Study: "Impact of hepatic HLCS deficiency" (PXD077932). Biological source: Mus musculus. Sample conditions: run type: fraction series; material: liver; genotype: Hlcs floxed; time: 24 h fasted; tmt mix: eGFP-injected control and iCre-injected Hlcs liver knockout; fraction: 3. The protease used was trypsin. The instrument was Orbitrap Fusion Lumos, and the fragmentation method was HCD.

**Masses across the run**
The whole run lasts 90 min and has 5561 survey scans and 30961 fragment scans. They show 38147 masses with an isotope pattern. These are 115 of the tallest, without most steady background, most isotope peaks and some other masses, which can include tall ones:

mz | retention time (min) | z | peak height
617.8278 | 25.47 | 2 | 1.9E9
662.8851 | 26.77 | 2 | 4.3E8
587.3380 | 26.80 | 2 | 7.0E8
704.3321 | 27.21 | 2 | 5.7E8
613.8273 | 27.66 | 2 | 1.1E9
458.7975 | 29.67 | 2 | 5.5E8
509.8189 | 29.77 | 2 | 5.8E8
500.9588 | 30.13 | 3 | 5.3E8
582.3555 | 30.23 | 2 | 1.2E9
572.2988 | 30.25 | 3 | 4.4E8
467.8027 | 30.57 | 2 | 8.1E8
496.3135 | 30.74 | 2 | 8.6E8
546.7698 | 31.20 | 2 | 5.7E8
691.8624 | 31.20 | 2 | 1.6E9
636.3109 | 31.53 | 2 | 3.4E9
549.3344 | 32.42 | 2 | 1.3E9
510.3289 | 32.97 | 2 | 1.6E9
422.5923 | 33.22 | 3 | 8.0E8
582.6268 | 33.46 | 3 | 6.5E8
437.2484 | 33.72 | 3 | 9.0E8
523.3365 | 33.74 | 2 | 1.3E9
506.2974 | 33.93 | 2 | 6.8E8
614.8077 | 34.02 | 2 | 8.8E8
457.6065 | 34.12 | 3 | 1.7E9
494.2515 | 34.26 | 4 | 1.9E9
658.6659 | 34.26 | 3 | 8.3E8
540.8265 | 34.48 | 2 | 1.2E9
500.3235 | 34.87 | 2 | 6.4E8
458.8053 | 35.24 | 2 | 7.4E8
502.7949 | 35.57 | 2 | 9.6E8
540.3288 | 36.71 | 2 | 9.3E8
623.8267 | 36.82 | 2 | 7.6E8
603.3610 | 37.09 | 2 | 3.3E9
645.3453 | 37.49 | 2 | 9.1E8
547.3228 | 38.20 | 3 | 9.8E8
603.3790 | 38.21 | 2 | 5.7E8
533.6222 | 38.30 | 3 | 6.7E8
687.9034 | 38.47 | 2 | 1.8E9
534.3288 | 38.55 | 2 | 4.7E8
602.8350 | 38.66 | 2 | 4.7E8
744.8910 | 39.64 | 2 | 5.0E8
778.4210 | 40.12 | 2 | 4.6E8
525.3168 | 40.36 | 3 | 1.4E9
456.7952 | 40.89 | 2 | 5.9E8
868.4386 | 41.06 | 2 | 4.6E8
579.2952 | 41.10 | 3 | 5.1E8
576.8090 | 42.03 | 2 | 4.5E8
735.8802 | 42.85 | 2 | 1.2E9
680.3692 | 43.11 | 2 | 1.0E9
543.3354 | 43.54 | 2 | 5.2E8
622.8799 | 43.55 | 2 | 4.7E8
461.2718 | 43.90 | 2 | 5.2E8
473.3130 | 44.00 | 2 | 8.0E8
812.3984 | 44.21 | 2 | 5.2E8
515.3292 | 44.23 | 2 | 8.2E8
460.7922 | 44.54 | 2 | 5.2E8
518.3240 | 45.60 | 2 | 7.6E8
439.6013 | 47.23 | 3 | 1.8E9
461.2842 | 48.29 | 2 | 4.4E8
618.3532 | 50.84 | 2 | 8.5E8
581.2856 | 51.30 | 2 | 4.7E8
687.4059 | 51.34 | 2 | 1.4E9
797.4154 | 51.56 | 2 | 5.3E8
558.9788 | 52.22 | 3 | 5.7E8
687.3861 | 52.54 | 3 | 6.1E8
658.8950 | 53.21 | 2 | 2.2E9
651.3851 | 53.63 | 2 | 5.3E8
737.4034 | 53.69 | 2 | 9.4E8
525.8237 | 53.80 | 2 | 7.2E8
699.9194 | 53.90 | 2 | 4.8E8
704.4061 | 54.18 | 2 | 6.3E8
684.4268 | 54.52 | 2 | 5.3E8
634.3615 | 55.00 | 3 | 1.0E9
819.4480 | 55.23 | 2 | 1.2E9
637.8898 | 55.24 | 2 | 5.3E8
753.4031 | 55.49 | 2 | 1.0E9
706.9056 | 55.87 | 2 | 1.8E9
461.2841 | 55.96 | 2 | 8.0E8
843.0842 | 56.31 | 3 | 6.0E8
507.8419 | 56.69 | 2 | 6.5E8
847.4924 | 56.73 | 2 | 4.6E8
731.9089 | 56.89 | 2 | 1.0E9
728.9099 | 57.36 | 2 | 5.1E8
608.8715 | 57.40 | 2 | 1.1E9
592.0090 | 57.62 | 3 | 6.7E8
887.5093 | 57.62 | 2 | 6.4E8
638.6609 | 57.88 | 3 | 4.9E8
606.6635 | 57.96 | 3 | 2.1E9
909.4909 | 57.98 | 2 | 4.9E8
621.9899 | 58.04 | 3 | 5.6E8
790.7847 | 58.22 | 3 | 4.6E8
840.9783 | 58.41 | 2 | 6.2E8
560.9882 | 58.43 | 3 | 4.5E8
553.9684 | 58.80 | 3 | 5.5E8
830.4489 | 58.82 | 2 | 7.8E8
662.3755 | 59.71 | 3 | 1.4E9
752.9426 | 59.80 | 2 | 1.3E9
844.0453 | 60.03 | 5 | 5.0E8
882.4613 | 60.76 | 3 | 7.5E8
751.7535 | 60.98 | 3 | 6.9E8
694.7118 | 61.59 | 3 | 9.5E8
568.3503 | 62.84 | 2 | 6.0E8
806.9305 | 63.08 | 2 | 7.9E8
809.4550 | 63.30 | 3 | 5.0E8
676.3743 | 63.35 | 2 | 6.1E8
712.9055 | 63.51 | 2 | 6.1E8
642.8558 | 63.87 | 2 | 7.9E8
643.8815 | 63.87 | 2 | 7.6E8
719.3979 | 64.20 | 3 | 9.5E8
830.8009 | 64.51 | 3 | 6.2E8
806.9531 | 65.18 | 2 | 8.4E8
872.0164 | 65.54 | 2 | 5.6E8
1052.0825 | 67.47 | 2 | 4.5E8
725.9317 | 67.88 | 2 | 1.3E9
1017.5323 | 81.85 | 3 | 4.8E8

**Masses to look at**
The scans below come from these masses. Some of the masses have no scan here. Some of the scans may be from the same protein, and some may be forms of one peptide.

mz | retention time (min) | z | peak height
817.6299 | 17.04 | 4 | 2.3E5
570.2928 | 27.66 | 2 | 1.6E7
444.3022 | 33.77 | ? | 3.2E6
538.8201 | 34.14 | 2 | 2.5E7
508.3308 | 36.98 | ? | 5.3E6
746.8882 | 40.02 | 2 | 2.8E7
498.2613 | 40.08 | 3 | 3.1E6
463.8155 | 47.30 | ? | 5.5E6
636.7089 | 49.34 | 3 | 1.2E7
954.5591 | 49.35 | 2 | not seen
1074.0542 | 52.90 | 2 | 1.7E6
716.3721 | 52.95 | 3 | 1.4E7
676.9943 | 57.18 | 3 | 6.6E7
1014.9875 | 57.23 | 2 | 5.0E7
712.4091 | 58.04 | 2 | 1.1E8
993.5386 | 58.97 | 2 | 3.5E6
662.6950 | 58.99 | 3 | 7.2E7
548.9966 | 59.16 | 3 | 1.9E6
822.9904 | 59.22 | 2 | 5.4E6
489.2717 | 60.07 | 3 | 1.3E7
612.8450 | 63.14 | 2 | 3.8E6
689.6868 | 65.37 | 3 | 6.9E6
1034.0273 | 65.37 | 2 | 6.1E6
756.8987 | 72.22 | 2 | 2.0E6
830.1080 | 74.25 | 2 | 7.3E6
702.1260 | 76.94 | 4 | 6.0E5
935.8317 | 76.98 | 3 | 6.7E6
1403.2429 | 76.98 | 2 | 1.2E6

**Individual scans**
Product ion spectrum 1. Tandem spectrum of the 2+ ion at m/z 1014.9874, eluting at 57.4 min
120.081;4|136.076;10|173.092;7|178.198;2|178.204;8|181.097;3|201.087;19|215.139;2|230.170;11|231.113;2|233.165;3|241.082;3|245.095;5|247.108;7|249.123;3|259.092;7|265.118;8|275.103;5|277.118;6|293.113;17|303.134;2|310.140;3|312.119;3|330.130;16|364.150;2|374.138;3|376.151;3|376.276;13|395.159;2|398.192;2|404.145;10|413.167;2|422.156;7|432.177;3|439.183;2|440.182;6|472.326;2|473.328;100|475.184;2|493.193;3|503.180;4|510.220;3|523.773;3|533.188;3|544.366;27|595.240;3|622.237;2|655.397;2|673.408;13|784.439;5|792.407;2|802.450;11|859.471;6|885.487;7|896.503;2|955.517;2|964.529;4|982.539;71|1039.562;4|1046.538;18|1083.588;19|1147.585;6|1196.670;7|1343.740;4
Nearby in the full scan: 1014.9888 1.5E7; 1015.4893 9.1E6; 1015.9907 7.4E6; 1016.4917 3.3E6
Explained peaks:
* 376.28 = y1 +K[TMT6plex]
* 473.33 = y2 +P
* 544.37 = y3 +A
* 673.41 = y4 +E
* 802.45 = y5 +E
* 1046.54 = y7 +PM[Oxidation]
* 523.77 = y7(2+)
* 1147.59 = y8 +T
* 201.09 = b2 +AE
* 330.13 = b3 +E
* 493.19 = b4 +Y
* 622.24 = b5 +E
* 655.40 = y4-H2O
* 784.44 = y5-H2O
* 885.49 = y6-CH4SO
* 982.54 = y7-CH4SO
* 1083.59 = y8-CH4SO
* 1196.67 = y9-CH4SO
* 1343.74 = y10-CH4SO
* 312.12 = b3-H2O
* 475.18 = b4-H2O
* 173.09 = a2
* 215.14 = LT internal
* 241.08 = EE-H2O internal
* 245.10 = PM[Oxidation] internal
* 249.12 = EF-CO internal
* 259.09 = EE internal
* 265.12 = EY-CO internal
* 275.10 = EY-H2O internal
* 277.12 = EF internal
* 293.11 = EY internal
* 374.14 = PM[Oxidation]E internal
* 404.15 = EEY-H2O internal
* 422.16 = EEY internal
* 440.18 = YEF internal
* 503.18 = PM[Oxidation]EE internal
* 120.08 = immonium F
* 136.08 = immonium Y
* 230.17 = tag ion
Assignment: AEEYEFLTPM[Oxidation]EEAPK[TMT6plex] (confidence 0.95)
Protein: Rho GDP-dissociation inhibitor 1 (Arhgdia, Q99PT1)

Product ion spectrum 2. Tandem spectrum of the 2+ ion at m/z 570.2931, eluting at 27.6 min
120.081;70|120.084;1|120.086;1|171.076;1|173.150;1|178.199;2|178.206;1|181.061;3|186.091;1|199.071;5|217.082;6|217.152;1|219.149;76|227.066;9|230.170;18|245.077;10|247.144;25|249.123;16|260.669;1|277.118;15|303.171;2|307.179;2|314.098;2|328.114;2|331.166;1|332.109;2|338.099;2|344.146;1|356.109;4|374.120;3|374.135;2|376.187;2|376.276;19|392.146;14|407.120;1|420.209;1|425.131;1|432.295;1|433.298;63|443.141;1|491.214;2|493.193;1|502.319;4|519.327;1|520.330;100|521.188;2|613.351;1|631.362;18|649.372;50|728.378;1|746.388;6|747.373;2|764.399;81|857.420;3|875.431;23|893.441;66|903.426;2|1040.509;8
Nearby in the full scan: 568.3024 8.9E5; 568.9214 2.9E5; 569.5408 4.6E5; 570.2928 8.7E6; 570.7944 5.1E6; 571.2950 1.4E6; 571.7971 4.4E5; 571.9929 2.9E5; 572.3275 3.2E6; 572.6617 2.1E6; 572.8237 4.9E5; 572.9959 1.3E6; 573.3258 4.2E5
Explained peaks:
* 376.28 = y1 +K[TMT6plex]
* 433.30 = y2 +G
* 520.33 = y3 +S
* 649.37 = y4 +E
* 764.40 = y5 +D
* 893.44 = y6 +E
* 1040.51 = y7 +F
* 247.14 = b2 +VF
* 376.19 = b3 +E
* 491.21 = b4 +D
* 502.32 = y3-H2O
* 631.36 = y4-H2O
* 746.39 = y5-H2O
* 747.37 = y5-NH3
* 875.43 = y6-H2O
* 219.15 = a2
* 199.07 = ES-H2O internal
* 217.08 = ES internal
* 227.07 = ED-H2O internal
* 245.08 = ED internal
* 249.12 = FE-CO internal
* 277.12 = FE internal
* 314.10 = DES-H2O internal
* 332.11 = DES internal
* 356.11 = EDE-H2O internal
* 374.12 = EDE internal
* 374.14 = FED-H2O internal
* 392.15 = FED internal
* 521.19 = FEDE internal
* 120.08 = immonium F
* 230.17 = tag ion
Assignment: VFEDESGK[TMT6plex] (confidence 0.99)
Protein: D-aminoacyl-tRNA deacylase 1 (Dtd1, Q9DD18)

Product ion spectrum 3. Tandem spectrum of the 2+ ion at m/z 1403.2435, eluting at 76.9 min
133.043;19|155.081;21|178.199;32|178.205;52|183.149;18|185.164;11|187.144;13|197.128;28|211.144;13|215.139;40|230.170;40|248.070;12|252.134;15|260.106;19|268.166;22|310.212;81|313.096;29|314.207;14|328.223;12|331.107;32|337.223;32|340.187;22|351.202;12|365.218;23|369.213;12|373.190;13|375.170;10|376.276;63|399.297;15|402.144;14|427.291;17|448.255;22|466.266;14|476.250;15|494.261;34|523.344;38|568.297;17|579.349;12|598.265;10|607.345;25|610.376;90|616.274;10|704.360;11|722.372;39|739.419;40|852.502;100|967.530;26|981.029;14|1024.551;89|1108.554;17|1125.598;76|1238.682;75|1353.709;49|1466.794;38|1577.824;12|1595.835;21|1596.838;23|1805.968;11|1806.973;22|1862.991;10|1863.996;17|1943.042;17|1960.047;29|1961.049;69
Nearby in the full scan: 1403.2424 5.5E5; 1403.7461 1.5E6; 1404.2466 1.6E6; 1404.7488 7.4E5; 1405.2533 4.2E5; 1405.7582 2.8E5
Explained peaks:
* 376.28 = y1 +K[TMT6plex]
* 523.34 = y2 +F
* 610.38 = y3 +S
* 739.42 = y4 +E
* 852.50 = y5 +L
* 967.53 = y6 +D
* 1024.55 = y7 +G
* 1125.60 = y8 +T
* 1238.68 = y9 +L
* 1353.71 = y10 +D
* 1466.79 = y11 +L
* 1595.84 = y12 +E
* 1805.97 = y14 +PL
* 1862.99 = y15 +G
* 1960.05 = y16 +P
* 215.14 = b2 +LT
* 328.22 = b3 +L
* 427.29 = b4 +V
* 1577.82 = y12-H2O
* 197.13 = b2-H2O
* 310.21 = b3-H2O
* 187.14 = a2
* 399.30 = a4
* 155.08 = PG internal
* 183.15 = PL-CO internal
* 211.14 = PL internal
* 248.07 = C[Carbamidomethyl]S internal
* 252.13 = PGP internal
* 260.11 = VC[Carbamidomethyl] internal
* 268.17 = GPL internal
* 314.21 = TLV internal
* 340.19 = PLE internal
* 365.22 = PGPL internal
* 373.19 = LVC[Carbamidomethyl] internal
* 494.26 = PGPLE internal
* 568.30 = PLELD internal
* 607.35 = PGPLEL internal
* 133.04 = immonium C(cam)
* 230.17 = tag ion
* 1596.84 = y12 M+1
* 1806.97 = y14 M+1
* 1864.00 = y15 M+1
Assignment: LTLVC[Carbamidomethyl]STAPGPLELDLTGDLESFK[TMT6plex] (confidence 0.99)
Protein: Rho GDP-dissociation inhibitor 1 (Arhgdia, Q99PT1)

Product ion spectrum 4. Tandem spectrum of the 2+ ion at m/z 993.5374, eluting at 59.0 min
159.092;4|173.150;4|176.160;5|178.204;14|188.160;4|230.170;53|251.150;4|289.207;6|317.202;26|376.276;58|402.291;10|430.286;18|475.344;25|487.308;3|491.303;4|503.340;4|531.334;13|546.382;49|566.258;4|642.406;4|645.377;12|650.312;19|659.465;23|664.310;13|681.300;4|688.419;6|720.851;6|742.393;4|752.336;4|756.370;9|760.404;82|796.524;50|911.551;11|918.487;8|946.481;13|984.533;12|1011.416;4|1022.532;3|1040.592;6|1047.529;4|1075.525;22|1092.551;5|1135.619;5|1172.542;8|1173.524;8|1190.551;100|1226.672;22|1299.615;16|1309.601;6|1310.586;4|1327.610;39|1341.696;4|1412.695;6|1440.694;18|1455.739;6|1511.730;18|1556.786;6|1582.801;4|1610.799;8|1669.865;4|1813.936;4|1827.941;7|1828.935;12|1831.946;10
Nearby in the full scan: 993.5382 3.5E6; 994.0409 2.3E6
Explained peaks:
* 376.28 = y1 +K[TMT6plex]
* 475.34 = y2 +V
* 546.38 = y3 +A
* 659.47 = y4 +L
* 796.52 = y5 +H
* 911.55 = y6 +D
* 1040.59 = y7 +E
* 1226.67 = y8 +W
* 1341.70 = y9 +D
* 1455.74 = y10 +N
* 1556.79 = y11 +T
* 1669.87 = y12 +L
* 317.20 = b1 +[TMT6plex]-S
* 430.29 = b2 +L
* 531.33 = b3 +T
* 645.38 = b4 +N
* 760.40 = b5 +D
* 946.48 = b6 +W
* 1075.53 = b7 +E
* 1190.55 = b8 +D
* 1327.61 = b9 +H
* 664.31 = b9(2+)
* 1440.69 = b10 +L
* 720.85 = b10(2+)
* 1511.73 = b11 +A
* 756.37 = b11(2+)
* 1610.80 = b12 +V
* 742.39 = b5-H2O
* 1172.54 = b8-H2O
* 1173.52 = b8-NH3
* 1309.60 = b9-H2O
* 1310.59 = b9-NH3
* 289.21 = a1
* 402.29 = a2
* 503.34 = a3
* 918.49 = a6
* 1047.53 = a7
* 1299.62 = a9
* 1412.70 = a10
* 1582.80 = a12
* 984.53 = p-H2O(2+)
* 251.15 = HL internal
* 159.09 = immonium W
* 230.17 = tag ion
Assignment: [TMT6plex]-SLTNDWEDHLAVK[TMT6plex] (confidence 0.99)
Protein: Heat shock protein HSP 90-beta (Hsp90ab1, P11499)

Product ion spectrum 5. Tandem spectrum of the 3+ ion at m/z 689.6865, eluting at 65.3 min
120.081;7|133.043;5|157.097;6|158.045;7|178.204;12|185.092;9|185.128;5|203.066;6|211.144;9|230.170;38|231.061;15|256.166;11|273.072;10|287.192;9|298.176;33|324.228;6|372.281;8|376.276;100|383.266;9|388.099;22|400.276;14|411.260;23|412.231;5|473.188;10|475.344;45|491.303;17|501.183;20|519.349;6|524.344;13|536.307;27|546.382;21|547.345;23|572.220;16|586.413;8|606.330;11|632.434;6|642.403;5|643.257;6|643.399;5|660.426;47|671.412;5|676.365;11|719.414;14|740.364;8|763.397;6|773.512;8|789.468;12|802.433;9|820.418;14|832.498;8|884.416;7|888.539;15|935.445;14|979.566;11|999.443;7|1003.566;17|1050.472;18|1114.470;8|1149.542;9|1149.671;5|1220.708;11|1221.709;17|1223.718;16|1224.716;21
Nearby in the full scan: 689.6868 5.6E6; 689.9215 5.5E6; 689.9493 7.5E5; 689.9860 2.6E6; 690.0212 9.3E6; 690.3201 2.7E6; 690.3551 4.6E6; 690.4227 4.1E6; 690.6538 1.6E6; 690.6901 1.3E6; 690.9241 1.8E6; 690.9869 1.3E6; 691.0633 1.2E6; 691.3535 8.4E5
Explained peaks:
* 376.28 = y1 +K[TMT6plex]
* 475.34 = y2 +V
* 546.38 = y3 +A
* 660.43 = y4 +N
* 789.47 = y5 +E
* 185.09 = b2 +SP
* 298.18 = b3 +L
* 411.26 = b4 +I
* 524.34 = b5 +I
* 671.41 = b6 +F
* 643.40 = y4-NH3
* 157.10 = a2
* 383.27 = a4
* 324.23 = PLI internal
* 120.08 = immonium F
* 133.04 = immonium C(cam)
* 230.17 = tag ion
Assignment: SPLIIFSDC[Carbamidomethyl]NMENAVK[TMT6plex] (confidence 0.99)
Protein: 4-trimethylaminobutyraldehyde dehydrogenase (Aldh9a1, Q9JLJ2)

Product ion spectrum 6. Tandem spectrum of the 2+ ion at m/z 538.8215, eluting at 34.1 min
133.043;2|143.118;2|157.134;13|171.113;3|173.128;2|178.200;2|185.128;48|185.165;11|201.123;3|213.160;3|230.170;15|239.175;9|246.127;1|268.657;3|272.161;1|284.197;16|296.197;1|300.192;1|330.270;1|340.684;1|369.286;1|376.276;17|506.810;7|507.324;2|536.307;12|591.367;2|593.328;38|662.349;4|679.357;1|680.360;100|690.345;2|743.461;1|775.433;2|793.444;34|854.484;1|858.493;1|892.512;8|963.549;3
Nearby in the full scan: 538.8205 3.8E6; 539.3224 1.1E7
Explained peaks:
* 376.28 = y1 +K[TMT6plex]
* 536.31 = y2 +C[Carbamidomethyl]
* 593.33 = y3 +G
* 680.36 = y4 +S
* 340.68 = y4(2+)
* 793.44 = y5 +I
* 892.51 = y6 +V
* 963.55 = y7 +A
* 185.13 = b2 +IA
* 284.20 = b3 +V
* 662.35 = y4-H2O
* 775.43 = y5-H2O
* 157.13 = a2
* 143.12 = AV-CO internal
* 171.11 = AV internal
* 173.13 = IS-CO internal
* 185.17 = VI-CO internal
* 201.12 = IS internal
* 213.16 = VI internal
* 300.19 = VIS internal
* 133.04 = immonium C(cam)
* 230.17 = tag ion
Assignment: IAVISGC[Carbamidomethyl]K[TMT6plex] (confidence 0.99)
Protein: Carboxylesterase 1E (Ces1e, Q64176)

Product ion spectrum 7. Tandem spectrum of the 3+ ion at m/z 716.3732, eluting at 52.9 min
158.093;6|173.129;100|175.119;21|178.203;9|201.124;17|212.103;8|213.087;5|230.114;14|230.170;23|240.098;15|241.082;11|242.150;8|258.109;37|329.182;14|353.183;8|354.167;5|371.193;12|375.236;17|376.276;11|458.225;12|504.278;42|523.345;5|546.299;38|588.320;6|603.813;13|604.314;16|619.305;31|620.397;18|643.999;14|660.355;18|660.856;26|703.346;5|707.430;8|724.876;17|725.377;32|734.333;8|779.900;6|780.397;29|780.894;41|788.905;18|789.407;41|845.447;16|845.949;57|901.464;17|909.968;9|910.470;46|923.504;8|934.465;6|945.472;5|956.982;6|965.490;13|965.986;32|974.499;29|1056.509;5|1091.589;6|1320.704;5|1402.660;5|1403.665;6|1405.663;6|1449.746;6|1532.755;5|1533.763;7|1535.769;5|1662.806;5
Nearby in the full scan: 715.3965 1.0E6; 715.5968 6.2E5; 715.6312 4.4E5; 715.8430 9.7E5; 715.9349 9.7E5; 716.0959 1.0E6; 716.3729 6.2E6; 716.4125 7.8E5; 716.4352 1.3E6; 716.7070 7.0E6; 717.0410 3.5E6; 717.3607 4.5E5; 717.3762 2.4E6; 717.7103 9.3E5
Explained peaks:
* 175.12 = y1 +R
* 375.24 = y3 +SL
* 504.28 = y4 +E
* 619.31 = y5 +D
* 734.33 = y6 +D
* 1091.59 = y7 +K[TMT6plex]
* 546.30 = y7(2+)
* 603.81 = y8(2+) +D
* 660.36 = y9(2+) +L
* 724.88 = y10(2+) +E
* 788.91 = y11(2+) +Q
* 845.45 = y12(2+) +I
* 909.97 = y13(2+) +E
* 201.12 = b2 +SI
* 329.18 = b3 +Q
* 458.23 = b4 +E
* 158.09 = y1-NH3
* 779.90 = y11-H2O(2+)
* 780.40 = y11-NH3(2+)
* 901.46 = y13-NH3(2+)
* 965.49 = y14-NH3(2+)
* 173.13 = a2
* 230.11 = QE-CO internal
* 240.10 = QE-H2O internal
* 242.15 = IQ internal
* 258.11 = QE internal
* 353.18 = IQE-H2O internal
* 371.19 = IQE internal
* 588.32 = DK[TMT6plex]D internal
* 703.35 = DK[TMT6plex]DD internal
* 230.17 = tag ion
* 604.31 = y8(2+) M+1
* 660.86 = y9(2+) M+1
* 780.89 = y11-NH3(2+) M+1
Assignment: SIQEIQELDK[TMT6plex]DDESLR (confidence 0.99)
Protein: Rho GDP-dissociation inhibitor 1 (Arhgdia, Q99PT1)

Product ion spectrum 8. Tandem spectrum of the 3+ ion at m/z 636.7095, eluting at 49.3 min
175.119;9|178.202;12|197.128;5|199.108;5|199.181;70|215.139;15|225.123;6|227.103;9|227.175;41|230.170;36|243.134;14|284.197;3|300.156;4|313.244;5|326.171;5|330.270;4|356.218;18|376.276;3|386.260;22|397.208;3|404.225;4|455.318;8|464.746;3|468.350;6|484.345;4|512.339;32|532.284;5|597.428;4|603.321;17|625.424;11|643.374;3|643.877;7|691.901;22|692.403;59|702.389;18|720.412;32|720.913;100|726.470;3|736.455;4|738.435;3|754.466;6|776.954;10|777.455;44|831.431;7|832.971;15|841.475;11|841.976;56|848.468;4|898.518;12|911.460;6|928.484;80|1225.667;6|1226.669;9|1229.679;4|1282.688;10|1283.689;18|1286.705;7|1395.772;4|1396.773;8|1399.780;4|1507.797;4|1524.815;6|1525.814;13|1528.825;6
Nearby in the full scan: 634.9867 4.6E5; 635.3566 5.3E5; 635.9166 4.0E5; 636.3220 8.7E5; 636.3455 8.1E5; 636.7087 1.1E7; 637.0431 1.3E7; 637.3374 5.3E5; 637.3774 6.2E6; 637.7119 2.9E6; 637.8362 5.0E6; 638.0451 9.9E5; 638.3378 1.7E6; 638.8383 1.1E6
Explained peaks:
* 175.12 = y1 +R
* 404.23 = y3 +QT
* 532.28 = y4 +Q
* 603.32 = y5 +A
* 702.39 = y6 +V
* 831.43 = y7 +E
* 928.48 = y8 +P
* 464.75 = y8(2+)
* 643.37 = y9(2+) +K[TMT6plex]
* 691.90 = y10(2+) +P
* 720.41 = y11(2+) +G
* 776.95 = y12(2+) +L
* 841.48 = y13(2+) +E
* 227.18 = b2 +LL
* 356.22 = b3 +E
* 911.46 = y8-NH3
* 199.18 = a2
* 300.16 = ELG internal
* 326.17 = PEV internal
* 397.21 = ELGP internal
* 512.34 = GPK[TMT6plex] internal
* 625.42 = LGPK[TMT6plex] internal
* 230.17 = tag ion
Assignment: LLELGPK[TMT6plex]PEVAQQTR (confidence 0.99)
Protein: Coatomer subunit alpha (Copa, Q8CIE6)

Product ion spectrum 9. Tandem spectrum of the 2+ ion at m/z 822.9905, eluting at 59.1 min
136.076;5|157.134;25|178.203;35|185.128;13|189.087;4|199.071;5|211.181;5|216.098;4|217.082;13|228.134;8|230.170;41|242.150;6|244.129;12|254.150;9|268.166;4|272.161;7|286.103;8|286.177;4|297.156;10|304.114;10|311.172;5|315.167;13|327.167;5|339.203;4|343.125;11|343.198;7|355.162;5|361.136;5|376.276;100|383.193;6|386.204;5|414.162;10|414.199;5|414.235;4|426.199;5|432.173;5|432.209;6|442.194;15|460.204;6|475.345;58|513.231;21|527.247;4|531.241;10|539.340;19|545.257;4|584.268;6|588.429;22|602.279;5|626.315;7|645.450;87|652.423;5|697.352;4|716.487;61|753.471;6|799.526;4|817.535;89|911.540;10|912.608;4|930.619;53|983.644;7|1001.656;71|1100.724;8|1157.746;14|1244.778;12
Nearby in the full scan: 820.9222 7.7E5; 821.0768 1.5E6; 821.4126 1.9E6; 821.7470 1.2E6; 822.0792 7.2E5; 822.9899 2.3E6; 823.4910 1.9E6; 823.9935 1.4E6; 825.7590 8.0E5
Explained peaks:
* 376.28 = y1 +K[TMT6plex]
* 475.35 = y2 +V
* 588.43 = y3 +L
* 645.45 = y4 +G
* 716.49 = y5 +A
* 817.54 = y6 +T
* 930.62 = y7 +L
* 1001.66 = y8 +A
* 1100.72 = y9 +V
* 1157.75 = y10 +G
* 1244.78 = y11 +S
* 185.13 = b2 +AI
* 272.16 = b3 +S
* 545.26 = b6 +ESG
* 799.53 = y6-H2O
* 912.61 = y7-H2O
* 983.64 = y8-H2O
* 254.15 = b3-H2O
* 383.19 = b4-H2O
* 527.25 = b6-H2O
* 626.32 = b7-H2O
* 697.35 = b8-H2O
* 157.13 = a2
* 189.09 = SE-CO internal
* 199.07 = SE-H2O internal
* 217.08 = SE internal
* 228.13 = GVA internal
* 242.15 = AGL internal
* 244.13 = SGV internal
* 268.17 = ALT-H2O internal
* 286.10 = SES-H2O internal
* 286.18 = ALT internal
* 304.11 = SES internal
* 315.17 = SGVA internal
* 343.20 = LTAG internal
* 361.14 = SESG internal
* 230.17 = tag ion
Assignment: AISESGVALTAGLVK[TMT6plex] (confidence 0.99)
Protein: Carboxylesterase 1E (Ces1e, Q64176)

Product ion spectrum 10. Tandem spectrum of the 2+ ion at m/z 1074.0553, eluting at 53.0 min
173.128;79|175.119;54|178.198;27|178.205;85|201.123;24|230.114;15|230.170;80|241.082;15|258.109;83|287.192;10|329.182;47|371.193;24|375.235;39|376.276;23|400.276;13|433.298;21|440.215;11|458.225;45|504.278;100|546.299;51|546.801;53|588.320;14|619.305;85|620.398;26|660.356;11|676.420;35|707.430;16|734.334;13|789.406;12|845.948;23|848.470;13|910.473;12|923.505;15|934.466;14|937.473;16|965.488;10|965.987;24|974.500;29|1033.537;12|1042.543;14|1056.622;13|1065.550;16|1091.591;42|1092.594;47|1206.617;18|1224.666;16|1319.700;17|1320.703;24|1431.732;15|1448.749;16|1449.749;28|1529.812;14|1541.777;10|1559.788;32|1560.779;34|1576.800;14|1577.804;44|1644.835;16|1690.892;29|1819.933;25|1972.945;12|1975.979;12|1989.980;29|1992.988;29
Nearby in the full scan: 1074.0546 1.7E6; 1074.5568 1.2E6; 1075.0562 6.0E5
The same neutral mass as scan 7, at another charge and at about the same time. Shared peaks include scan 7's b4, y1, y3, y4, y5, y6, y7 and y9(2+).
Explained peaks:
* 175.12 = y1 +R
* 375.24 = y3 +SL
* 504.28 = y4 +E
* 619.31 = y5 +D
* 734.33 = y6 +D
* 1091.59 = y7 +K[TMT6plex]
* 1206.62 = y8 +D
* 1319.70 = y9 +L
* 660.36 = y9(2+)
* 1448.75 = y10 +E
* 1576.80 = y11 +Q
* 201.12 = b2 +SI
* 329.18 = b3 +Q
* 458.23 = b4 +E
* 1559.79 = y11-NH3
* 965.49 = y14-NH3(2+)
* 440.22 = b4-H2O
* 173.13 = a2
* 1065.55 = p-NH3(2+)
* 371.19 = IQE internal
* 588.32 = DK[TMT6plex]D internal
* 230.17 = tag ion
* 1092.59 = y7 M+1
* 1320.70 = y9 M+1
* 1560.78 = y11-NH3 M+1
Assignment: SIQEIQELDK[TMT6plex]DDESLR (confidence 0.99)
Protein: Rho GDP-dissociation inhibitor 1 (Arhgdia, Q99PT1)

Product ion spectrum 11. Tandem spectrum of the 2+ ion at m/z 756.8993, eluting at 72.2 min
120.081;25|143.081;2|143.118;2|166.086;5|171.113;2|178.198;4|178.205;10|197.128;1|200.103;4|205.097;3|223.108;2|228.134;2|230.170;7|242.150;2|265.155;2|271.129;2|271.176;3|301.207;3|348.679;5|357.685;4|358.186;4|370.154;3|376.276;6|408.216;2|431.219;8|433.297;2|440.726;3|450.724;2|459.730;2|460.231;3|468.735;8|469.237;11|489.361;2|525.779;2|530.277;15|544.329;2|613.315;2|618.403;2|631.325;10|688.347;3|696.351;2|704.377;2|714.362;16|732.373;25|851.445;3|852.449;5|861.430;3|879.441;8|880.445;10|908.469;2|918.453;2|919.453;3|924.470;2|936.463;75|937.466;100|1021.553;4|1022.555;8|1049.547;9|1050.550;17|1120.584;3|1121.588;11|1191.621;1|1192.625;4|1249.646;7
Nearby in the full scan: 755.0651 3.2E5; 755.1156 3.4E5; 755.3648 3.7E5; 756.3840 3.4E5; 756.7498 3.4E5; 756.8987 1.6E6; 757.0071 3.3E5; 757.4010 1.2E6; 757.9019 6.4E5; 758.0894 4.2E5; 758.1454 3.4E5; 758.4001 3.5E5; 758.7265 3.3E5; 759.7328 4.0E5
Explained peaks:
* 166.09 = y1 +F
* 265.16 = y2 +V
* 301.21 = b1 +[TMT6plex]-A
* 530.28 = b3 +ND
* 631.33 = b4 +T
* 732.37 = b5 +T
* 879.44 = b6 +F
* 936.46 = b7 +G
* 1049.55 = b8 +L
* 1120.58 = b9 +A
* 1191.62 = b10 +A
* 613.32 = b4-H2O
* 714.36 = b5-H2O
* 861.43 = b6-H2O
* 918.45 = b7-H2O
* 704.38 = a5
* 851.45 = a6
* 908.47 = a7
* 1021.55 = a8
* 143.08 = AA internal
* 143.12 = GL-CO internal
* 171.11 = GL internal
* 200.10 = AAG internal
* 205.10 = FG internal
* 228.13 = AGV internal
* 242.15 = GLA internal
* 120.08 = immonium F
* 230.17 = tag ion
Assignment: [TMT6plex]-ANDTTFGLAAGVF (confidence 0.99)
Protein: 4-trimethylaminobutyraldehyde dehydrogenase (Aldh9a1, Q9JLJ2)

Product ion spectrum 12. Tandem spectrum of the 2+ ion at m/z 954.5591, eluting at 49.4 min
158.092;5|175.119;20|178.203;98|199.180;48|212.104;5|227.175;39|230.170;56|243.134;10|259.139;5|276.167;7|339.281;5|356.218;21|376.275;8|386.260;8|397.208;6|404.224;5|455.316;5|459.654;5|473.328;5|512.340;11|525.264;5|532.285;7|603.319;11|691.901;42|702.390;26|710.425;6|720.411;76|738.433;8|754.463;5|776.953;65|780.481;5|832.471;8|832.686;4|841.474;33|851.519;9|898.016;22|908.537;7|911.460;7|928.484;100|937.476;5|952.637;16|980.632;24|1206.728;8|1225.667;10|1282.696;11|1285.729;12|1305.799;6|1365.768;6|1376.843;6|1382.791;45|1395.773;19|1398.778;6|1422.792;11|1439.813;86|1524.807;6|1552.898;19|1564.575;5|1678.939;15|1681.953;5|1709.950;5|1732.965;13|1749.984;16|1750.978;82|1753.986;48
Same neutral mass as scan 8, in a different charge state and at about the same time. The peaks in common include that scan's y4, y5, y6, y8, y10(2+), y11(2+), y12(2+) and y13(2+).
Explained peaks:
* 175.12 = y1 +R
* 276.17 = y2 +T
* 404.22 = y3 +Q
* 532.29 = y4 +Q
* 603.32 = y5 +A
* 702.39 = y6 +V
* 928.48 = y8 +PE
* 1285.73 = y9 +K[TMT6plex]
* 1382.79 = y10 +P
* 691.90 = y10(2+)
* 1439.81 = y11 +G
* 720.41 = y11(2+)
* 1552.90 = y12 +L
* 776.95 = y12(2+)
* 1681.95 = y13 +E
* 841.47 = y13(2+)
* 898.02 = y14(2+) +L
* 227.18 = b2 +LL
* 356.22 = b3 +E
* 980.63 = b7
* 1206.73 = b9 +PE
* 1305.80 = b10 +V
* 1376.84 = b11 +A
* 158.09 = y1-NH3
* 259.14 = y2-NH3
* 911.46 = y8-NH3
* 1365.77 = y10-NH3
* 1422.79 = y11-NH3
* 832.47 = y13-H2O(2+)
* 199.18 = a2
* 952.64 = a7
* 243.13 = LE internal
* 397.21 = ELGP internal
* 455.32 = PK[TMT6plex] internal
* 512.34 = GPK[TMT6plex] internal
* 525.26 = PEVAQ internal
* 780.48 = PK[TMT6plex]PEV internal
* 851.52 = PK[TMT6plex]PEVA internal
* 230.17 = tag ion
Assignment: LLELGPK[TMT6plex]PEVAQQTR (confidence 0.99)
Protein: Coatomer subunit alpha (Copa, Q8CIE6)

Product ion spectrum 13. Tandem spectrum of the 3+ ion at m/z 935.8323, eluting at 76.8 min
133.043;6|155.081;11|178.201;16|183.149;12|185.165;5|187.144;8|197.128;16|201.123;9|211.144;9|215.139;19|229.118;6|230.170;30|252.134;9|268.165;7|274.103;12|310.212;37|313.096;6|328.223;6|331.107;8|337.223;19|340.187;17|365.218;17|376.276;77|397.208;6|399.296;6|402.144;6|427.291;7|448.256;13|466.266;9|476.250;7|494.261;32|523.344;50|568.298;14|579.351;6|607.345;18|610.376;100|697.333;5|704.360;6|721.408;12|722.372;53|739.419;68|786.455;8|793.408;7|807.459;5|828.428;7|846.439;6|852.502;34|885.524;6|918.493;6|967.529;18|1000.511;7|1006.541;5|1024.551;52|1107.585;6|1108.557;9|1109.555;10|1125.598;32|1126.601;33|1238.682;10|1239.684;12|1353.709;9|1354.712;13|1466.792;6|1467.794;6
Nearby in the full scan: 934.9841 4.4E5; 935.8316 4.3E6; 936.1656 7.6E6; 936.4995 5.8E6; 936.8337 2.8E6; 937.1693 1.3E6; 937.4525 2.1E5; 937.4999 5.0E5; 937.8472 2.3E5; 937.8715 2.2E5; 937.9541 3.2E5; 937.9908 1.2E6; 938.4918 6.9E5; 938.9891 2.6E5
Same neutral mass as scan 3, in a different charge state and at about the same time. Recurring here: that scan's y4, y5, y6, y7, y8, y9, y10 and y11.
Explained peaks:
* 376.28 = y1 +K[TMT6plex]
* 523.34 = y2 +F
* 610.38 = y3 +S
* 739.42 = y4 +E
* 852.50 = y5 +L
* 967.53 = y6 +D
* 1024.55 = y7 +G
* 1125.60 = y8 +T
* 1238.68 = y9 +L
* 1353.71 = y10 +D
* 1466.79 = y11 +L
* 215.14 = b2 +LT
* 328.22 = b3 +L
* 427.29 = b4 +V
* 846.44 = b8
* 1000.51 = b10 +PG
* 721.41 = y4-H2O
* 1006.54 = y7-H2O
* 1107.59 = y8-H2O
* 197.13 = b2-H2O
* 310.21 = b3-H2O
* 828.43 = b8-H2O
* 187.14 = a2
* 399.30 = a4
* 155.08 = PG internal
* 183.15 = PL-CO internal
* 201.12 = LD-CO internal
* 211.14 = PL internal
* 229.12 = LD internal
* 252.13 = PGP internal
* 268.17 = GPL internal
* 274.10 = TGD internal
* 340.19 = PLE internal
* 365.22 = PGPL internal
* 397.21 = GPLE internal
* 494.26 = PGPLE internal
* 568.30 = PLELD internal
* 607.35 = PGPLEL internal
* 133.04 = immonium C(cam)
* 230.17 = tag ion
* 1126.60 = y8 M+1
* 1239.68 = y9 M+1
* 1354.71 = y10 M+1
* 1467.79 = y11 M+1
Assignment: LTLVC[Carbamidomethyl]STAPGPLELDLTGDLESFK[TMT6plex] (confidence 0.99)
Protein: Rho GDP-dissociation inhibitor 1 (Arhgdia, Q99PT1)

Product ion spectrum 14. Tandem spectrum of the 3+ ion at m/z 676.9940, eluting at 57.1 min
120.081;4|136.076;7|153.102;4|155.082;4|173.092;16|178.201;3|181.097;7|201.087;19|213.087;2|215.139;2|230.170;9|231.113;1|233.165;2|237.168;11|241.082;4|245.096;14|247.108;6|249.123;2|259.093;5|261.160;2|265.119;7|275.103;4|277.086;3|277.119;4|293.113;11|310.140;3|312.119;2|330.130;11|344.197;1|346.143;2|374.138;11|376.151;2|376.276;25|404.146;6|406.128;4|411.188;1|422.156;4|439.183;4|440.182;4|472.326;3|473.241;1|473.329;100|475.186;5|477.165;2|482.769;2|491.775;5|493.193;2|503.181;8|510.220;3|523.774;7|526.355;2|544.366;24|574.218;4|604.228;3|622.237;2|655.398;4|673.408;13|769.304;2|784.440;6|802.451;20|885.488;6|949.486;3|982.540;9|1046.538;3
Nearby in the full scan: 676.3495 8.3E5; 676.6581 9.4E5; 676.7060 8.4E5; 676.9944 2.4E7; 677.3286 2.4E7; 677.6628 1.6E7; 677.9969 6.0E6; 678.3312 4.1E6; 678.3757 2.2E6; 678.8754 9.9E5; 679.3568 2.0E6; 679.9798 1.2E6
The same neutral mass as scan 1, in a different charge state and at about the same time. Shared peaks include that scan's b5, y1, y2, y3, y4, y5, y7 and y7(2+).
Explained peaks:
* 376.28 = y1 +K[TMT6plex]
* 473.33 = y2 +P
* 237.17 = y2(2+)
* 544.37 = y3 +A
* 673.41 = y4 +E
* 802.45 = y5 +E
* 949.49 = y6 +M[Oxidation]
* 1046.54 = y7 +P
* 523.77 = y7(2+)
* 201.09 = b2 +AE
* 330.13 = b3 +E
* 493.19 = b4 +Y
* 622.24 = b5 +E
* 769.30 = b6 +F
* 526.36 = y3-H2O
* 655.40 = y4-H2O
* 784.44 = y5-H2O
* 885.49 = y6-CH4SO
* 982.54 = y7-CH4SO
* 491.78 = y7-CH4SO(2+)
* 312.12 = b3-H2O
* 475.19 = b4-H2O
* 604.23 = b5-H2O
* 173.09 = a2
* 215.14 = LT internal
* 233.17 = FL-CO internal
* 241.08 = EE-H2O internal
* 245.10 = PM[Oxidation] internal
* 249.12 = EF-CO internal
* 259.09 = EE internal
* 261.16 = FL internal
* 265.12 = EY-CO internal
* 275.10 = EY-H2O internal
* 277.09 = M[Oxidation]E internal
* 277.12 = EF internal
* 293.11 = EY internal
* 346.14 = TPM[Oxidation] internal
* 374.14 = PM[Oxidation]E internal
* 404.15 = EEY-H2O internal
* 406.13 = M[Oxidation]EE internal
* 422.16 = EEY internal
* 440.18 = YEF internal
* 477.17 = M[Oxidation]EEA internal
* 503.18 = PM[Oxidation]EE internal
* 574.22 = PM[Oxidation]EEA internal
* 120.08 = immonium F
* 136.08 = immonium Y
* 230.17 = tag ion
Assignment: AEEYEFLTPM[Oxidation]EEAPK[TMT6plex] (confidence 0.98)
Protein: Rho GDP-dissociation inhibitor 1 (Arhgdia, Q99PT1)

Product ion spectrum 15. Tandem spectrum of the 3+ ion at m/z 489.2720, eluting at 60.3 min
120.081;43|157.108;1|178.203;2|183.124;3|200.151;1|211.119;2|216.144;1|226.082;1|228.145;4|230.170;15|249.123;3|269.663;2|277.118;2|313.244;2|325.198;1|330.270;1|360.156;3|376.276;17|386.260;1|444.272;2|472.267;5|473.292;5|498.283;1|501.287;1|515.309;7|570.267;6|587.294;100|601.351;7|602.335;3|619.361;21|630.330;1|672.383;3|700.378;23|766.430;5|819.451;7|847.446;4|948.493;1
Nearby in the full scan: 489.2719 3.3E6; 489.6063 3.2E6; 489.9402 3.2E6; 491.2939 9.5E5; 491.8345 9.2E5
Explained peaks:
* 376.28 = y1 +K[TMT6plex]
* 619.36 = y3 +EN
* 766.43 = y4 +F
* 228.15 = b2 +RA
* 325.20 = b3 +P
* 472.27 = b4 +F
* 587.29 = b5 +D
* 700.38 = b6 +L
* 847.45 = b7 +F
* 473.29 = y2-NH3
* 601.35 = y3-H2O
* 602.34 = y3-NH3
* 211.12 = b2-NH3
* 570.27 = b5-NH3
* 200.15 = a2
* 444.27 = a4
* 672.38 = a6
* 819.45 = a7
* 249.12 = FE-CO internal
* 277.12 = FE internal
* 360.16 = PFD internal
* 120.08 = immonium F
* 230.17 = tag ion
Assignment: RAPFDLFENK[TMT6plex] (confidence 0.99)
Protein: Heat shock protein HSP 90-beta (Hsp90ab1, P11499)

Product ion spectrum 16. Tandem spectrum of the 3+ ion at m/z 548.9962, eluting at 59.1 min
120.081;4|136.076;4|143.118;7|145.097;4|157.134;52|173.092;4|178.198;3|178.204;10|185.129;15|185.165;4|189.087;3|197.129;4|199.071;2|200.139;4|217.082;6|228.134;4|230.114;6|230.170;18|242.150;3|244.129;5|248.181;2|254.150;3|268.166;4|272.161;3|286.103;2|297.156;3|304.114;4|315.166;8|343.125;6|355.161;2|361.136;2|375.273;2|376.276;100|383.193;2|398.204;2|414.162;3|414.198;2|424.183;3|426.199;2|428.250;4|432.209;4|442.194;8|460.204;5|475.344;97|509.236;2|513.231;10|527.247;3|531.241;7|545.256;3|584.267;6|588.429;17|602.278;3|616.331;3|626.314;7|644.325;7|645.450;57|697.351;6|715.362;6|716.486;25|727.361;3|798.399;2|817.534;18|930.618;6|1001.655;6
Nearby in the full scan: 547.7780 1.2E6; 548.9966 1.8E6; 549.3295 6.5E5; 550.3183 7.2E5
The same neutral mass as scan 9, at another charge and at about the same time. Shared peaks include scan 9's y1, y2, y3, y4, y5, y6, y7 and y8.
Explained peaks:
* 376.28 = y1 +K[TMT6plex]
* 475.34 = y2 +V
* 588.43 = y3 +L
* 645.45 = y4 +G
* 716.49 = y5 +A
* 817.53 = y6 +T
* 930.62 = y7 +L
* 1001.66 = y8 +A
* 185.13 = b2 +AI
* 272.16 = b3 +S
* 545.26 = b6 +ESG
* 644.33 = b7 +V
* 715.36 = b8 +A
* 254.15 = b3-H2O
* 383.19 = b4-H2O
* 527.25 = b6-H2O
* 626.31 = b7-H2O
* 697.35 = b8-H2O
* 157.13 = a2
* 616.33 = a7
* 145.10 = TA-CO internal
* 173.09 = TA internal
* 189.09 = SE-CO internal
* 199.07 = SE-H2O internal
* 217.08 = SE internal
* 228.13 = GVA internal
* 230.11 = TAG internal
* 242.15 = AGL internal
* 244.13 = SGV internal
* 286.10 = SES-H2O internal
* 304.11 = SES internal
* 315.17 = SGVA internal
* 361.14 = SESG internal
* 230.17 = tag ion
Assignment: AISESGVALTAGLVK[TMT6plex] (confidence 0.99)
Protein: Carboxylesterase 1E (Ces1e, Q64176)

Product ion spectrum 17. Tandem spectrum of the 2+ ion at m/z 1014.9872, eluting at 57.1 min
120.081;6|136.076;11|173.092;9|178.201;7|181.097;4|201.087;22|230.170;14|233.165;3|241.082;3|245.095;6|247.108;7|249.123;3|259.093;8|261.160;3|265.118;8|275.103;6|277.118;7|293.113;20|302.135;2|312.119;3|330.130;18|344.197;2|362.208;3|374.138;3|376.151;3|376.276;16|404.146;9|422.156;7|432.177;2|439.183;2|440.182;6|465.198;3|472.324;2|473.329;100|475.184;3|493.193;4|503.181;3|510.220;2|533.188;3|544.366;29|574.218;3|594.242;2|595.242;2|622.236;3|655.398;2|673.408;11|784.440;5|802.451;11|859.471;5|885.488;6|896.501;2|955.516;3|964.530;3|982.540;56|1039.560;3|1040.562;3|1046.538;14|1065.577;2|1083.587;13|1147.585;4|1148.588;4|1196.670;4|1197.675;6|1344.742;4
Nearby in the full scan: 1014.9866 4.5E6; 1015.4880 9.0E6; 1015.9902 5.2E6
Same neutral mass as scan 14, in a different charge state and at about the same time. Recurring here: scan 14's b4, b5, y1, y2, y3, y4, y5 and y7.
Explained peaks:
* 376.28 = y1 +K[TMT6plex]
* 473.33 = y2 +P
* 544.37 = y3 +A
* 673.41 = y4 +E
* 802.45 = y5 +E
* 1046.54 = y7 +PM[Oxidation]
* 1147.59 = y8 +T
* 201.09 = b2 +AE
* 330.13 = b3 +E
* 493.19 = b4 +Y
* 622.24 = b5 +E
* 655.40 = y4-H2O
* 784.44 = y5-H2O
* 885.49 = y6-CH4SO
* 982.54 = y7-CH4SO
* 1083.59 = y8-CH4SO
* 1196.67 = y9-CH4SO
* 312.12 = b3-H2O
* 475.18 = b4-H2O
* 173.09 = a2
* 302.14 = a3
* 465.20 = a4
* 594.24 = a5
* 233.17 = FL-CO internal
* 241.08 = EE-H2O internal
* 245.10 = PM[Oxidation] internal
* 249.12 = EF-CO internal
* 259.09 = EE internal
* 261.16 = FL internal
* 265.12 = EY-CO internal
* 275.10 = EY-H2O internal
* 277.12 = EF internal
* 293.11 = EY internal
* 344.20 = FLT-H2O internal
* 362.21 = FLT internal
* 374.14 = PM[Oxidation]E internal
* 404.15 = EEY-H2O internal
* 422.16 = EEY internal
* 440.18 = YEF internal
* 503.18 = PM[Oxidation]EE internal
* 574.22 = PM[Oxidation]EEA internal
* 120.08 = immonium F
* 136.08 = immonium Y
* 230.17 = tag ion
* 1148.59 = y8 M+1
Assignment: AEEYEFLTPM[Oxidation]EEAPK[TMT6plex] (confidence 0.95)
Protein: Rho GDP-dissociation inhibitor 1 (Arhgdia, Q99PT1)

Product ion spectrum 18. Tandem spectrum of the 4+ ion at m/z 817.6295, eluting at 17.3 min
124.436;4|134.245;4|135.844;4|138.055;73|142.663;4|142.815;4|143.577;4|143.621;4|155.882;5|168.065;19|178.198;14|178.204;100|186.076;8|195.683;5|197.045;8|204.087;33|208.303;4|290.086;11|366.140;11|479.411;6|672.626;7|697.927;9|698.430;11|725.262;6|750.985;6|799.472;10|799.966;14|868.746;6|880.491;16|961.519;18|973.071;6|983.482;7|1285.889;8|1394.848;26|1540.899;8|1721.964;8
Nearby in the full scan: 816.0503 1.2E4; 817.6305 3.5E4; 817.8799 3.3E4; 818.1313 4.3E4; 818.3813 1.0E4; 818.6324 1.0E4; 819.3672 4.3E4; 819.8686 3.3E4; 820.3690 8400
Explained peaks: none
Assignment: unassigned

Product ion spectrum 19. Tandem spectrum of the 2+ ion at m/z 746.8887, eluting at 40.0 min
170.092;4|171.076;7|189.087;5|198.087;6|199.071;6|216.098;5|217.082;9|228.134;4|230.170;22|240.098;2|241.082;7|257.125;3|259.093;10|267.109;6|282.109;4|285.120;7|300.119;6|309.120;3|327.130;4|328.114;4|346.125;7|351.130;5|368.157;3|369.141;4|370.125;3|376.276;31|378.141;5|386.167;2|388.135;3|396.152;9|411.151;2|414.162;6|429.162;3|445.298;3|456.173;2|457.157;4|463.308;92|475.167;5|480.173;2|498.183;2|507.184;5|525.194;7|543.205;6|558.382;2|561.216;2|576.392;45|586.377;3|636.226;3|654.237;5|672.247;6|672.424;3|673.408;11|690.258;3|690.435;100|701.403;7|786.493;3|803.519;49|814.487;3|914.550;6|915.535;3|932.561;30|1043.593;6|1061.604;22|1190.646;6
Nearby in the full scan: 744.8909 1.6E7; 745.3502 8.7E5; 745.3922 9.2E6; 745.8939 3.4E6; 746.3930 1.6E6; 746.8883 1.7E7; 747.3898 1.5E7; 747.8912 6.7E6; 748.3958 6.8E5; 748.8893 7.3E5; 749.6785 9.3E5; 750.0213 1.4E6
Explained peaks:
* 376.28 = y1 +K[TMT6plex]
* 463.31 = y2 +S
* 576.39 = y3 +L
* 690.44 = y4 +N
* 803.52 = y5 +I
* 932.56 = y6 +E
* 1061.60 = y7 +E
* 1190.65 = y8 +E
* 216.10 = b3 +GGT
* 561.22 = b6 +SEE
* 690.26 = b7 +E
* 445.30 = y2-H2O
* 558.38 = y3-H2O
* 672.42 = y4-H2O
* 673.41 = y4-NH3
* 786.49 = y5-NH3
* 914.55 = y6-H2O
* 915.54 = y6-NH3
* 1043.59 = y7-H2O
* 198.09 = b3-H2O
* 285.12 = b4-H2O
* 414.16 = b5-H2O
* 543.21 = b6-H2O
* 672.25 = b7-H2O
* 171.08 = TS-H2O internal
* 189.09 = TS internal
* 199.07 = SE-H2O internal
* 217.08 = SE internal
* 228.13 = IN internal
* 241.08 = EE-H2O internal
* 259.09 = EE internal
* 328.11 = SEE-H2O internal
* 346.13 = SEE internal
* 370.13 = EEE-H2O internal
* 388.14 = EEE internal
* 475.17 = SEEE internal
* 230.17 = tag ion
Assignment: GGTSEEEINLSK[TMT6plex] (confidence 0.99)
Protein: Carboxylesterase 1E (Ces1e, Q64176)

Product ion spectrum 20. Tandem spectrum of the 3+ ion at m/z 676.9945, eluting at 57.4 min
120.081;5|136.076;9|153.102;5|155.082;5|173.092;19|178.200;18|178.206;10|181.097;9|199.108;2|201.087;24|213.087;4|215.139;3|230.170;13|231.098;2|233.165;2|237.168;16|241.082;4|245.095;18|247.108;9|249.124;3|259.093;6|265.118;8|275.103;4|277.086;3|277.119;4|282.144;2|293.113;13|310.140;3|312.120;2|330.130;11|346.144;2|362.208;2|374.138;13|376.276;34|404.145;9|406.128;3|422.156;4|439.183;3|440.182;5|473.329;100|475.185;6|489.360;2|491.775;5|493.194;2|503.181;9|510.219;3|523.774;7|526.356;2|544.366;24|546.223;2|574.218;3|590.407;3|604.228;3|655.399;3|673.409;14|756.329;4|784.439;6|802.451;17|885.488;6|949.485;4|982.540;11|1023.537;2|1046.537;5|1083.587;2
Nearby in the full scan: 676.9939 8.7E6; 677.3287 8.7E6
Same neutral mass as scan 1, in a different charge state and at about the same time. Shared peaks include scan 1's b4, y1, y2, y3, y4, y5, y7 and y7(2+).
Explained peaks:
* 376.28 = y1 +K[TMT6plex]
* 473.33 = y2 +P
* 237.17 = y2(2+)
* 544.37 = y3 +A
* 673.41 = y4 +E
* 802.45 = y5 +E
* 949.49 = y6 +M[Oxidation]
* 1046.54 = y7 +P
* 523.77 = y7(2+)
* 201.09 = b2 +AE
* 330.13 = b3 +E
* 493.19 = b4 +Y
* 526.36 = y3-H2O
* 655.40 = y4-H2O
* 784.44 = y5-H2O
* 885.49 = y6-CH4SO
* 982.54 = y7-CH4SO
* 491.78 = y7-CH4SO(2+)
* 1083.59 = y8-CH4SO
* 312.12 = b3-H2O
* 475.19 = b4-H2O
* 604.23 = b5-H2O
* 173.09 = a2
* 181.10 = TP-H2O internal
* 199.11 = TP internal
* 215.14 = LT internal
* 231.10 = EE-CO internal
* 241.08 = EE-H2O internal
* 245.10 = PM[Oxidation] internal
* 249.12 = EF-CO internal
* 259.09 = EE internal
* 265.12 = EY-CO internal
* 275.10 = EY-H2O internal
* 277.09 = M[Oxidation]E internal
* 277.12 = EF internal
* 293.11 = EY internal
* 346.14 = TPM[Oxidation] internal
* 362.21 = FLT internal
* 374.14 = PM[Oxidation]E internal
* 404.15 = EEY-H2O internal
* 406.13 = M[Oxidation]EE internal
* 422.16 = EEY internal
* 440.18 = YEF internal
* 503.18 = PM[Oxidation]EE internal
* 574.22 = PM[Oxidation]EEA internal
* 120.08 = immonium F
* 136.08 = immonium Y
* 230.17 = tag ion
Assignment: AEEYEFLTPM[Oxidation]EEAPK[TMT6plex] (confidence 0.98)
Protein: Rho GDP-dissociation inhibitor 1 (Arhgdia, Q99PT1)

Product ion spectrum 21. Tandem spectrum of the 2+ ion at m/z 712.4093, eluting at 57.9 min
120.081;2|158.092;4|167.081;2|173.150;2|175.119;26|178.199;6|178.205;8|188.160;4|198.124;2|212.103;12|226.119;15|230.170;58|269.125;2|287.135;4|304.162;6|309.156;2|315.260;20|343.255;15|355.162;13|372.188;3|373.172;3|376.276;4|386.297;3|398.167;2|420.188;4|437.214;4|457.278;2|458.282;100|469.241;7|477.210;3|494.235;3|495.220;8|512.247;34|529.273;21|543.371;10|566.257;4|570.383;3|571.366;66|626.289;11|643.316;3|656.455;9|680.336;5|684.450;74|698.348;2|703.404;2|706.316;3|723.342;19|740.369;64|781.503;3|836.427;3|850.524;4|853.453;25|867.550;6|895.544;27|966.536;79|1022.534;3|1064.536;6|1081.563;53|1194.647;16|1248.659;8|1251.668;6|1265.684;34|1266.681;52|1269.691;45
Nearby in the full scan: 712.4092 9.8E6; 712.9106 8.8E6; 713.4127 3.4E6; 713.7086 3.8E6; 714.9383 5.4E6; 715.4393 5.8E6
Explained peaks:
* 175.12 = y1 +R
* 304.16 = y2 +E
* 529.27 = y4 +PQ
* 643.32 = y5 +N
* 740.37 = y6 +P
* 853.45 = y7 +I
* 966.54 = y8 +I
* 1081.56 = y9 +D
* 343.26 = b1 +[TMT6plex]-I
* 458.28 = b2 +D
* 571.37 = b3 +I
* 684.45 = b4 +I
* 781.50 = b5 +P
* 895.54 = b6 +N
* 158.09 = y1-NH3
* 287.14 = y2-NH3
* 512.25 = y4-NH3
* 626.29 = y5-NH3
* 723.34 = y6-NH3
* 836.43 = y7-NH3
* 1064.54 = y9-NH3
* 315.26 = a1
* 543.37 = a3
* 656.46 = a4
* 867.55 = a6
* 703.40 = p-H2O(2+)
* 198.12 = PQ-CO internal
* 212.10 = PN internal
* 226.12 = PQ internal
* 309.16 = PNP internal
* 355.16 = PQE internal
* 437.21 = PNPQ internal
* 566.26 = PNPQE internal
* 230.17 = tag ion
Assignment: [TMT6plex]-IDIIPNPQER (confidence 0.99)
Protein: Heat shock protein HSP 90-beta (Hsp90ab1, P11499)

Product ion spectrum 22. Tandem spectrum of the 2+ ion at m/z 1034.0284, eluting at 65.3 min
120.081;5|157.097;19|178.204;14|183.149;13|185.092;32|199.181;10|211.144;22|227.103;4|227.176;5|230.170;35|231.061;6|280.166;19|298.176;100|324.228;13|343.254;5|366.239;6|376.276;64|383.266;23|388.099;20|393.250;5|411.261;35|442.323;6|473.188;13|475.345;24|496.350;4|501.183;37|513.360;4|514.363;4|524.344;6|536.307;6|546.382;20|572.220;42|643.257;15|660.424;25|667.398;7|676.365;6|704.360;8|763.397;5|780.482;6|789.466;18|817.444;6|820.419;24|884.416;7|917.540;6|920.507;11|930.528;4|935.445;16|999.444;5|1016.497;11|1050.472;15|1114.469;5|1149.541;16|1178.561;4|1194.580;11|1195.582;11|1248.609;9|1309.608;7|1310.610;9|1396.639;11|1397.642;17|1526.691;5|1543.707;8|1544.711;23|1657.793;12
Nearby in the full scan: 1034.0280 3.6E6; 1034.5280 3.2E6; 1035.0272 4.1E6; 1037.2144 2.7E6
The same neutral mass as scan 5, at another charge and at about the same time. Shared peaks include that scan's b3, b4, b5, y1, y2, y3, y4 and y5.
Explained peaks:
* 376.28 = y1 +K[TMT6plex]
* 475.35 = y2 +V
* 546.38 = y3 +A
* 660.42 = y4 +N
* 789.47 = y5 +E
* 920.51 = y6 +M
* 1194.58 = y8 +C[Carbamidomethyl]N
* 1309.61 = y9 +D
* 1396.64 = y10 +S
* 1543.71 = y11 +F
* 185.09 = b2 +SP
* 298.18 = b3 +L
* 411.26 = b4 +I
* 524.34 = b5 +I
* 1526.69 = y11-NH3
* 280.17 = b3-H2O
* 393.25 = b4-H2O
* 157.10 = a2
* 383.27 = a4
* 496.35 = a5
* 183.15 = PL-CO internal
* 199.18 = LI-CO internal
* 211.14 = PL internal
* 227.18 = LI internal
* 324.23 = PLI internal
* 120.08 = immonium F
* 230.17 = tag ion
* 1195.58 = y8 M+1
* 1310.61 = y9 M+1
* 1397.64 = y10 M+1
Assignment: SPLIIFSDC[Carbamidomethyl]NMENAVK[TMT6plex] (confidence 0.99)
Protein: 4-trimethylaminobutyraldehyde dehydrogenase (Aldh9a1, Q9JLJ2)

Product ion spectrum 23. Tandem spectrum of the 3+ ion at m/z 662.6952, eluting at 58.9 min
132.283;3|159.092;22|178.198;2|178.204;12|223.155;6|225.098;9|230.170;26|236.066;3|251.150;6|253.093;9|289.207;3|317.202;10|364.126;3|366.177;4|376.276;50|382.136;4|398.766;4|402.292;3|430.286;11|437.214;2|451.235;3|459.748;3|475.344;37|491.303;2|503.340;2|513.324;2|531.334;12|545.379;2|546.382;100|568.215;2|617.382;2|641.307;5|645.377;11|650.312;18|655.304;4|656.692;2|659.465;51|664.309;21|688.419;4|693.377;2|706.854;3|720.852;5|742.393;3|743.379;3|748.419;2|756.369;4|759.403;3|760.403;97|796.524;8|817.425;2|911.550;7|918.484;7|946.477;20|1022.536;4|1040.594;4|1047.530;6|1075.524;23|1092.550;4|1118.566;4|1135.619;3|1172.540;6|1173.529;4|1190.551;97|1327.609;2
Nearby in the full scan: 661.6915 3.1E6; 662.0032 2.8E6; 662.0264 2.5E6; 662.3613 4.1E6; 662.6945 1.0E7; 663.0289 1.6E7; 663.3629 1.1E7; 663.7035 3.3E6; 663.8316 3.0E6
The same neutral mass as scan 4, at another charge and at about the same time. Recurring here: that scan's b11(2+), y1, y2, y3, y4, y5, y6 and y7.
Explained peaks:
* 376.28 = y1 +K[TMT6plex]
* 475.34 = y2 +V
* 546.38 = y3 +A
* 659.47 = y4 +L
* 796.52 = y5 +H
* 398.77 = y5(2+)
* 911.55 = y6 +D
* 1040.59 = y7 +E
* 317.20 = b1 +[TMT6plex]-S
* 430.29 = b2 +L
* 531.33 = b3 +T
* 645.38 = b4 +N
* 760.40 = b5 +D
* 946.48 = b6 +W
* 1075.52 = b7 +E
* 1190.55 = b8 +D
* 1327.61 = b9 +H
* 664.31 = b9(2+)
* 720.85 = b10(2+) +L
* 756.37 = b11(2+) +A
* 513.32 = b3-H2O
* 742.39 = b5-H2O
* 743.38 = b5-NH3
* 1172.54 = b8-H2O
* 1173.53 = b8-NH3
* 655.30 = b9-H2O(2+)
* 289.21 = a1
* 402.29 = a2
* 503.34 = a3
* 617.38 = a4
* 918.48 = a6
* 1047.53 = a7
* 656.69 = p-H2O(3+)
* 223.16 = HL-CO internal
* 225.10 = DH-CO internal
* 251.15 = HL internal
* 253.09 = DH internal
* 364.13 = EDH-H2O internal
* 366.18 = DHL internal
* 382.14 = EDH internal
* 437.21 = DHLA internal
* 568.22 = WEDH internal
* 159.09 = immonium W
* 230.17 = tag ion
Assignment: [TMT6plex]-SLTNDWEDHLAVK[TMT6plex] (confidence 0.99)
Protein: Heat shock protein HSP 90-beta (Hsp90ab1, P11499)

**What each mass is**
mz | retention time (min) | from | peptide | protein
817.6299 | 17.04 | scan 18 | unknown | -
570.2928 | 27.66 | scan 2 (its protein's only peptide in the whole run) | VFEDESGK[TMT6plex] | Dtd1 (rests on one peptide)
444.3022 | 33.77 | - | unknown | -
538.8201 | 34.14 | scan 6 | IAVISGC[Carbamidomethyl]K[TMT6plex] | Ces1e
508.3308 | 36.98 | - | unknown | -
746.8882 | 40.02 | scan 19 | GGTSEEEINLSK[TMT6plex] | Ces1e
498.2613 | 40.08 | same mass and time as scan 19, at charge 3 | GGTSEEEINLSK[TMT6plex] | Ces1e
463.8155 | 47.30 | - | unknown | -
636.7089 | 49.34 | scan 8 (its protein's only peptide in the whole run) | LLELGPK[TMT6plex]PEVAQQTR | Copa (rests on one peptide)
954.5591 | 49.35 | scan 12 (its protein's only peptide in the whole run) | LLELGPK[TMT6plex]PEVAQQTR | Copa (rests on one peptide)
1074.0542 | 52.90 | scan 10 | SIQEIQELDK[TMT6plex]DDESLR | Arhgdia
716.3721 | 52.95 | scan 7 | SIQEIQELDK[TMT6plex]DDESLR | Arhgdia
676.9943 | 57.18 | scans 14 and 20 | AEEYEFLTPM[Oxidation]EEAPK[TMT6plex] | Arhgdia
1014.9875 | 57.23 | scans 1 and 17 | AEEYEFLTPM[Oxidation]EEAPK[TMT6plex] | Arhgdia
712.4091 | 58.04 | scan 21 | [TMT6plex]-IDIIPNPQER | Hsp90ab1
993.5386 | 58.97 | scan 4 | [TMT6plex]-SLTNDWEDHLAVK[TMT6plex] | Hsp90ab1
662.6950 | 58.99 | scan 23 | [TMT6plex]-SLTNDWEDHLAVK[TMT6plex] | Hsp90ab1
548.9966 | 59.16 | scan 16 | AISESGVALTAGLVK[TMT6plex] | Ces1e
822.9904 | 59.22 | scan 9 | AISESGVALTAGLVK[TMT6plex] | Ces1e
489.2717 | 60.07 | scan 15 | RAPFDLFENK[TMT6plex] | Hsp90ab1
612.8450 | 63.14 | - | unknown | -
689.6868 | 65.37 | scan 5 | SPLIIFSDC[Carbamidomethyl]NMENAVK[TMT6plex] | Aldh9a1
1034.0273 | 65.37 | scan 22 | SPLIIFSDC[Carbamidomethyl]NMENAVK[TMT6plex] | Aldh9a1
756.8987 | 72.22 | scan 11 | [TMT6plex]-ANDTTFGLAAGVF | Aldh9a1
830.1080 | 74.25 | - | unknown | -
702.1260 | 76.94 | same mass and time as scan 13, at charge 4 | LTLVC[Carbamidomethyl]STAPGPLELDLTGDLESFK[TMT6plex] | Arhgdia
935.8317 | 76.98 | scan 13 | LTLVC[Carbamidomethyl]STAPGPLELDLTGDLESFK[TMT6plex] | Arhgdia
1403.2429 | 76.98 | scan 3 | LTLVC[Carbamidomethyl]STAPGPLELDLTGDLESFK[TMT6plex] | Arhgdia

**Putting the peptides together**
- Scans 1, 3, 7, 10, 13, 14, 17 and 20: 3 peptides of Rho GDP-dissociation inhibitor 1 (Arhgdia, Q99PT1). These scans cover residues 34-49, 75-98 and 153-167 of its 204 residues.
- Scans 4, 15, 21 and 23: 3 peptides of Heat shock protein HSP 90-beta (Hsp90ab1, P11499). These scans cover residues 73-82, 307-319 and 338-347 of its 724 residues.
- Scans 5, 11 and 22: 2 peptides of 4-trimethylaminobutyraldehyde dehydrogenase (Aldh9a1, Q9JLJ2). These scans cover residues 259-274 and 412-424 of its 494 residues.
- Scans 6, 9, 16 and 19: 3 peptides of Carboxylesterase 1E (Ces1e, Q64176). These scans cover residues 244-258, 268-275 and 482-493 of its 562 residues.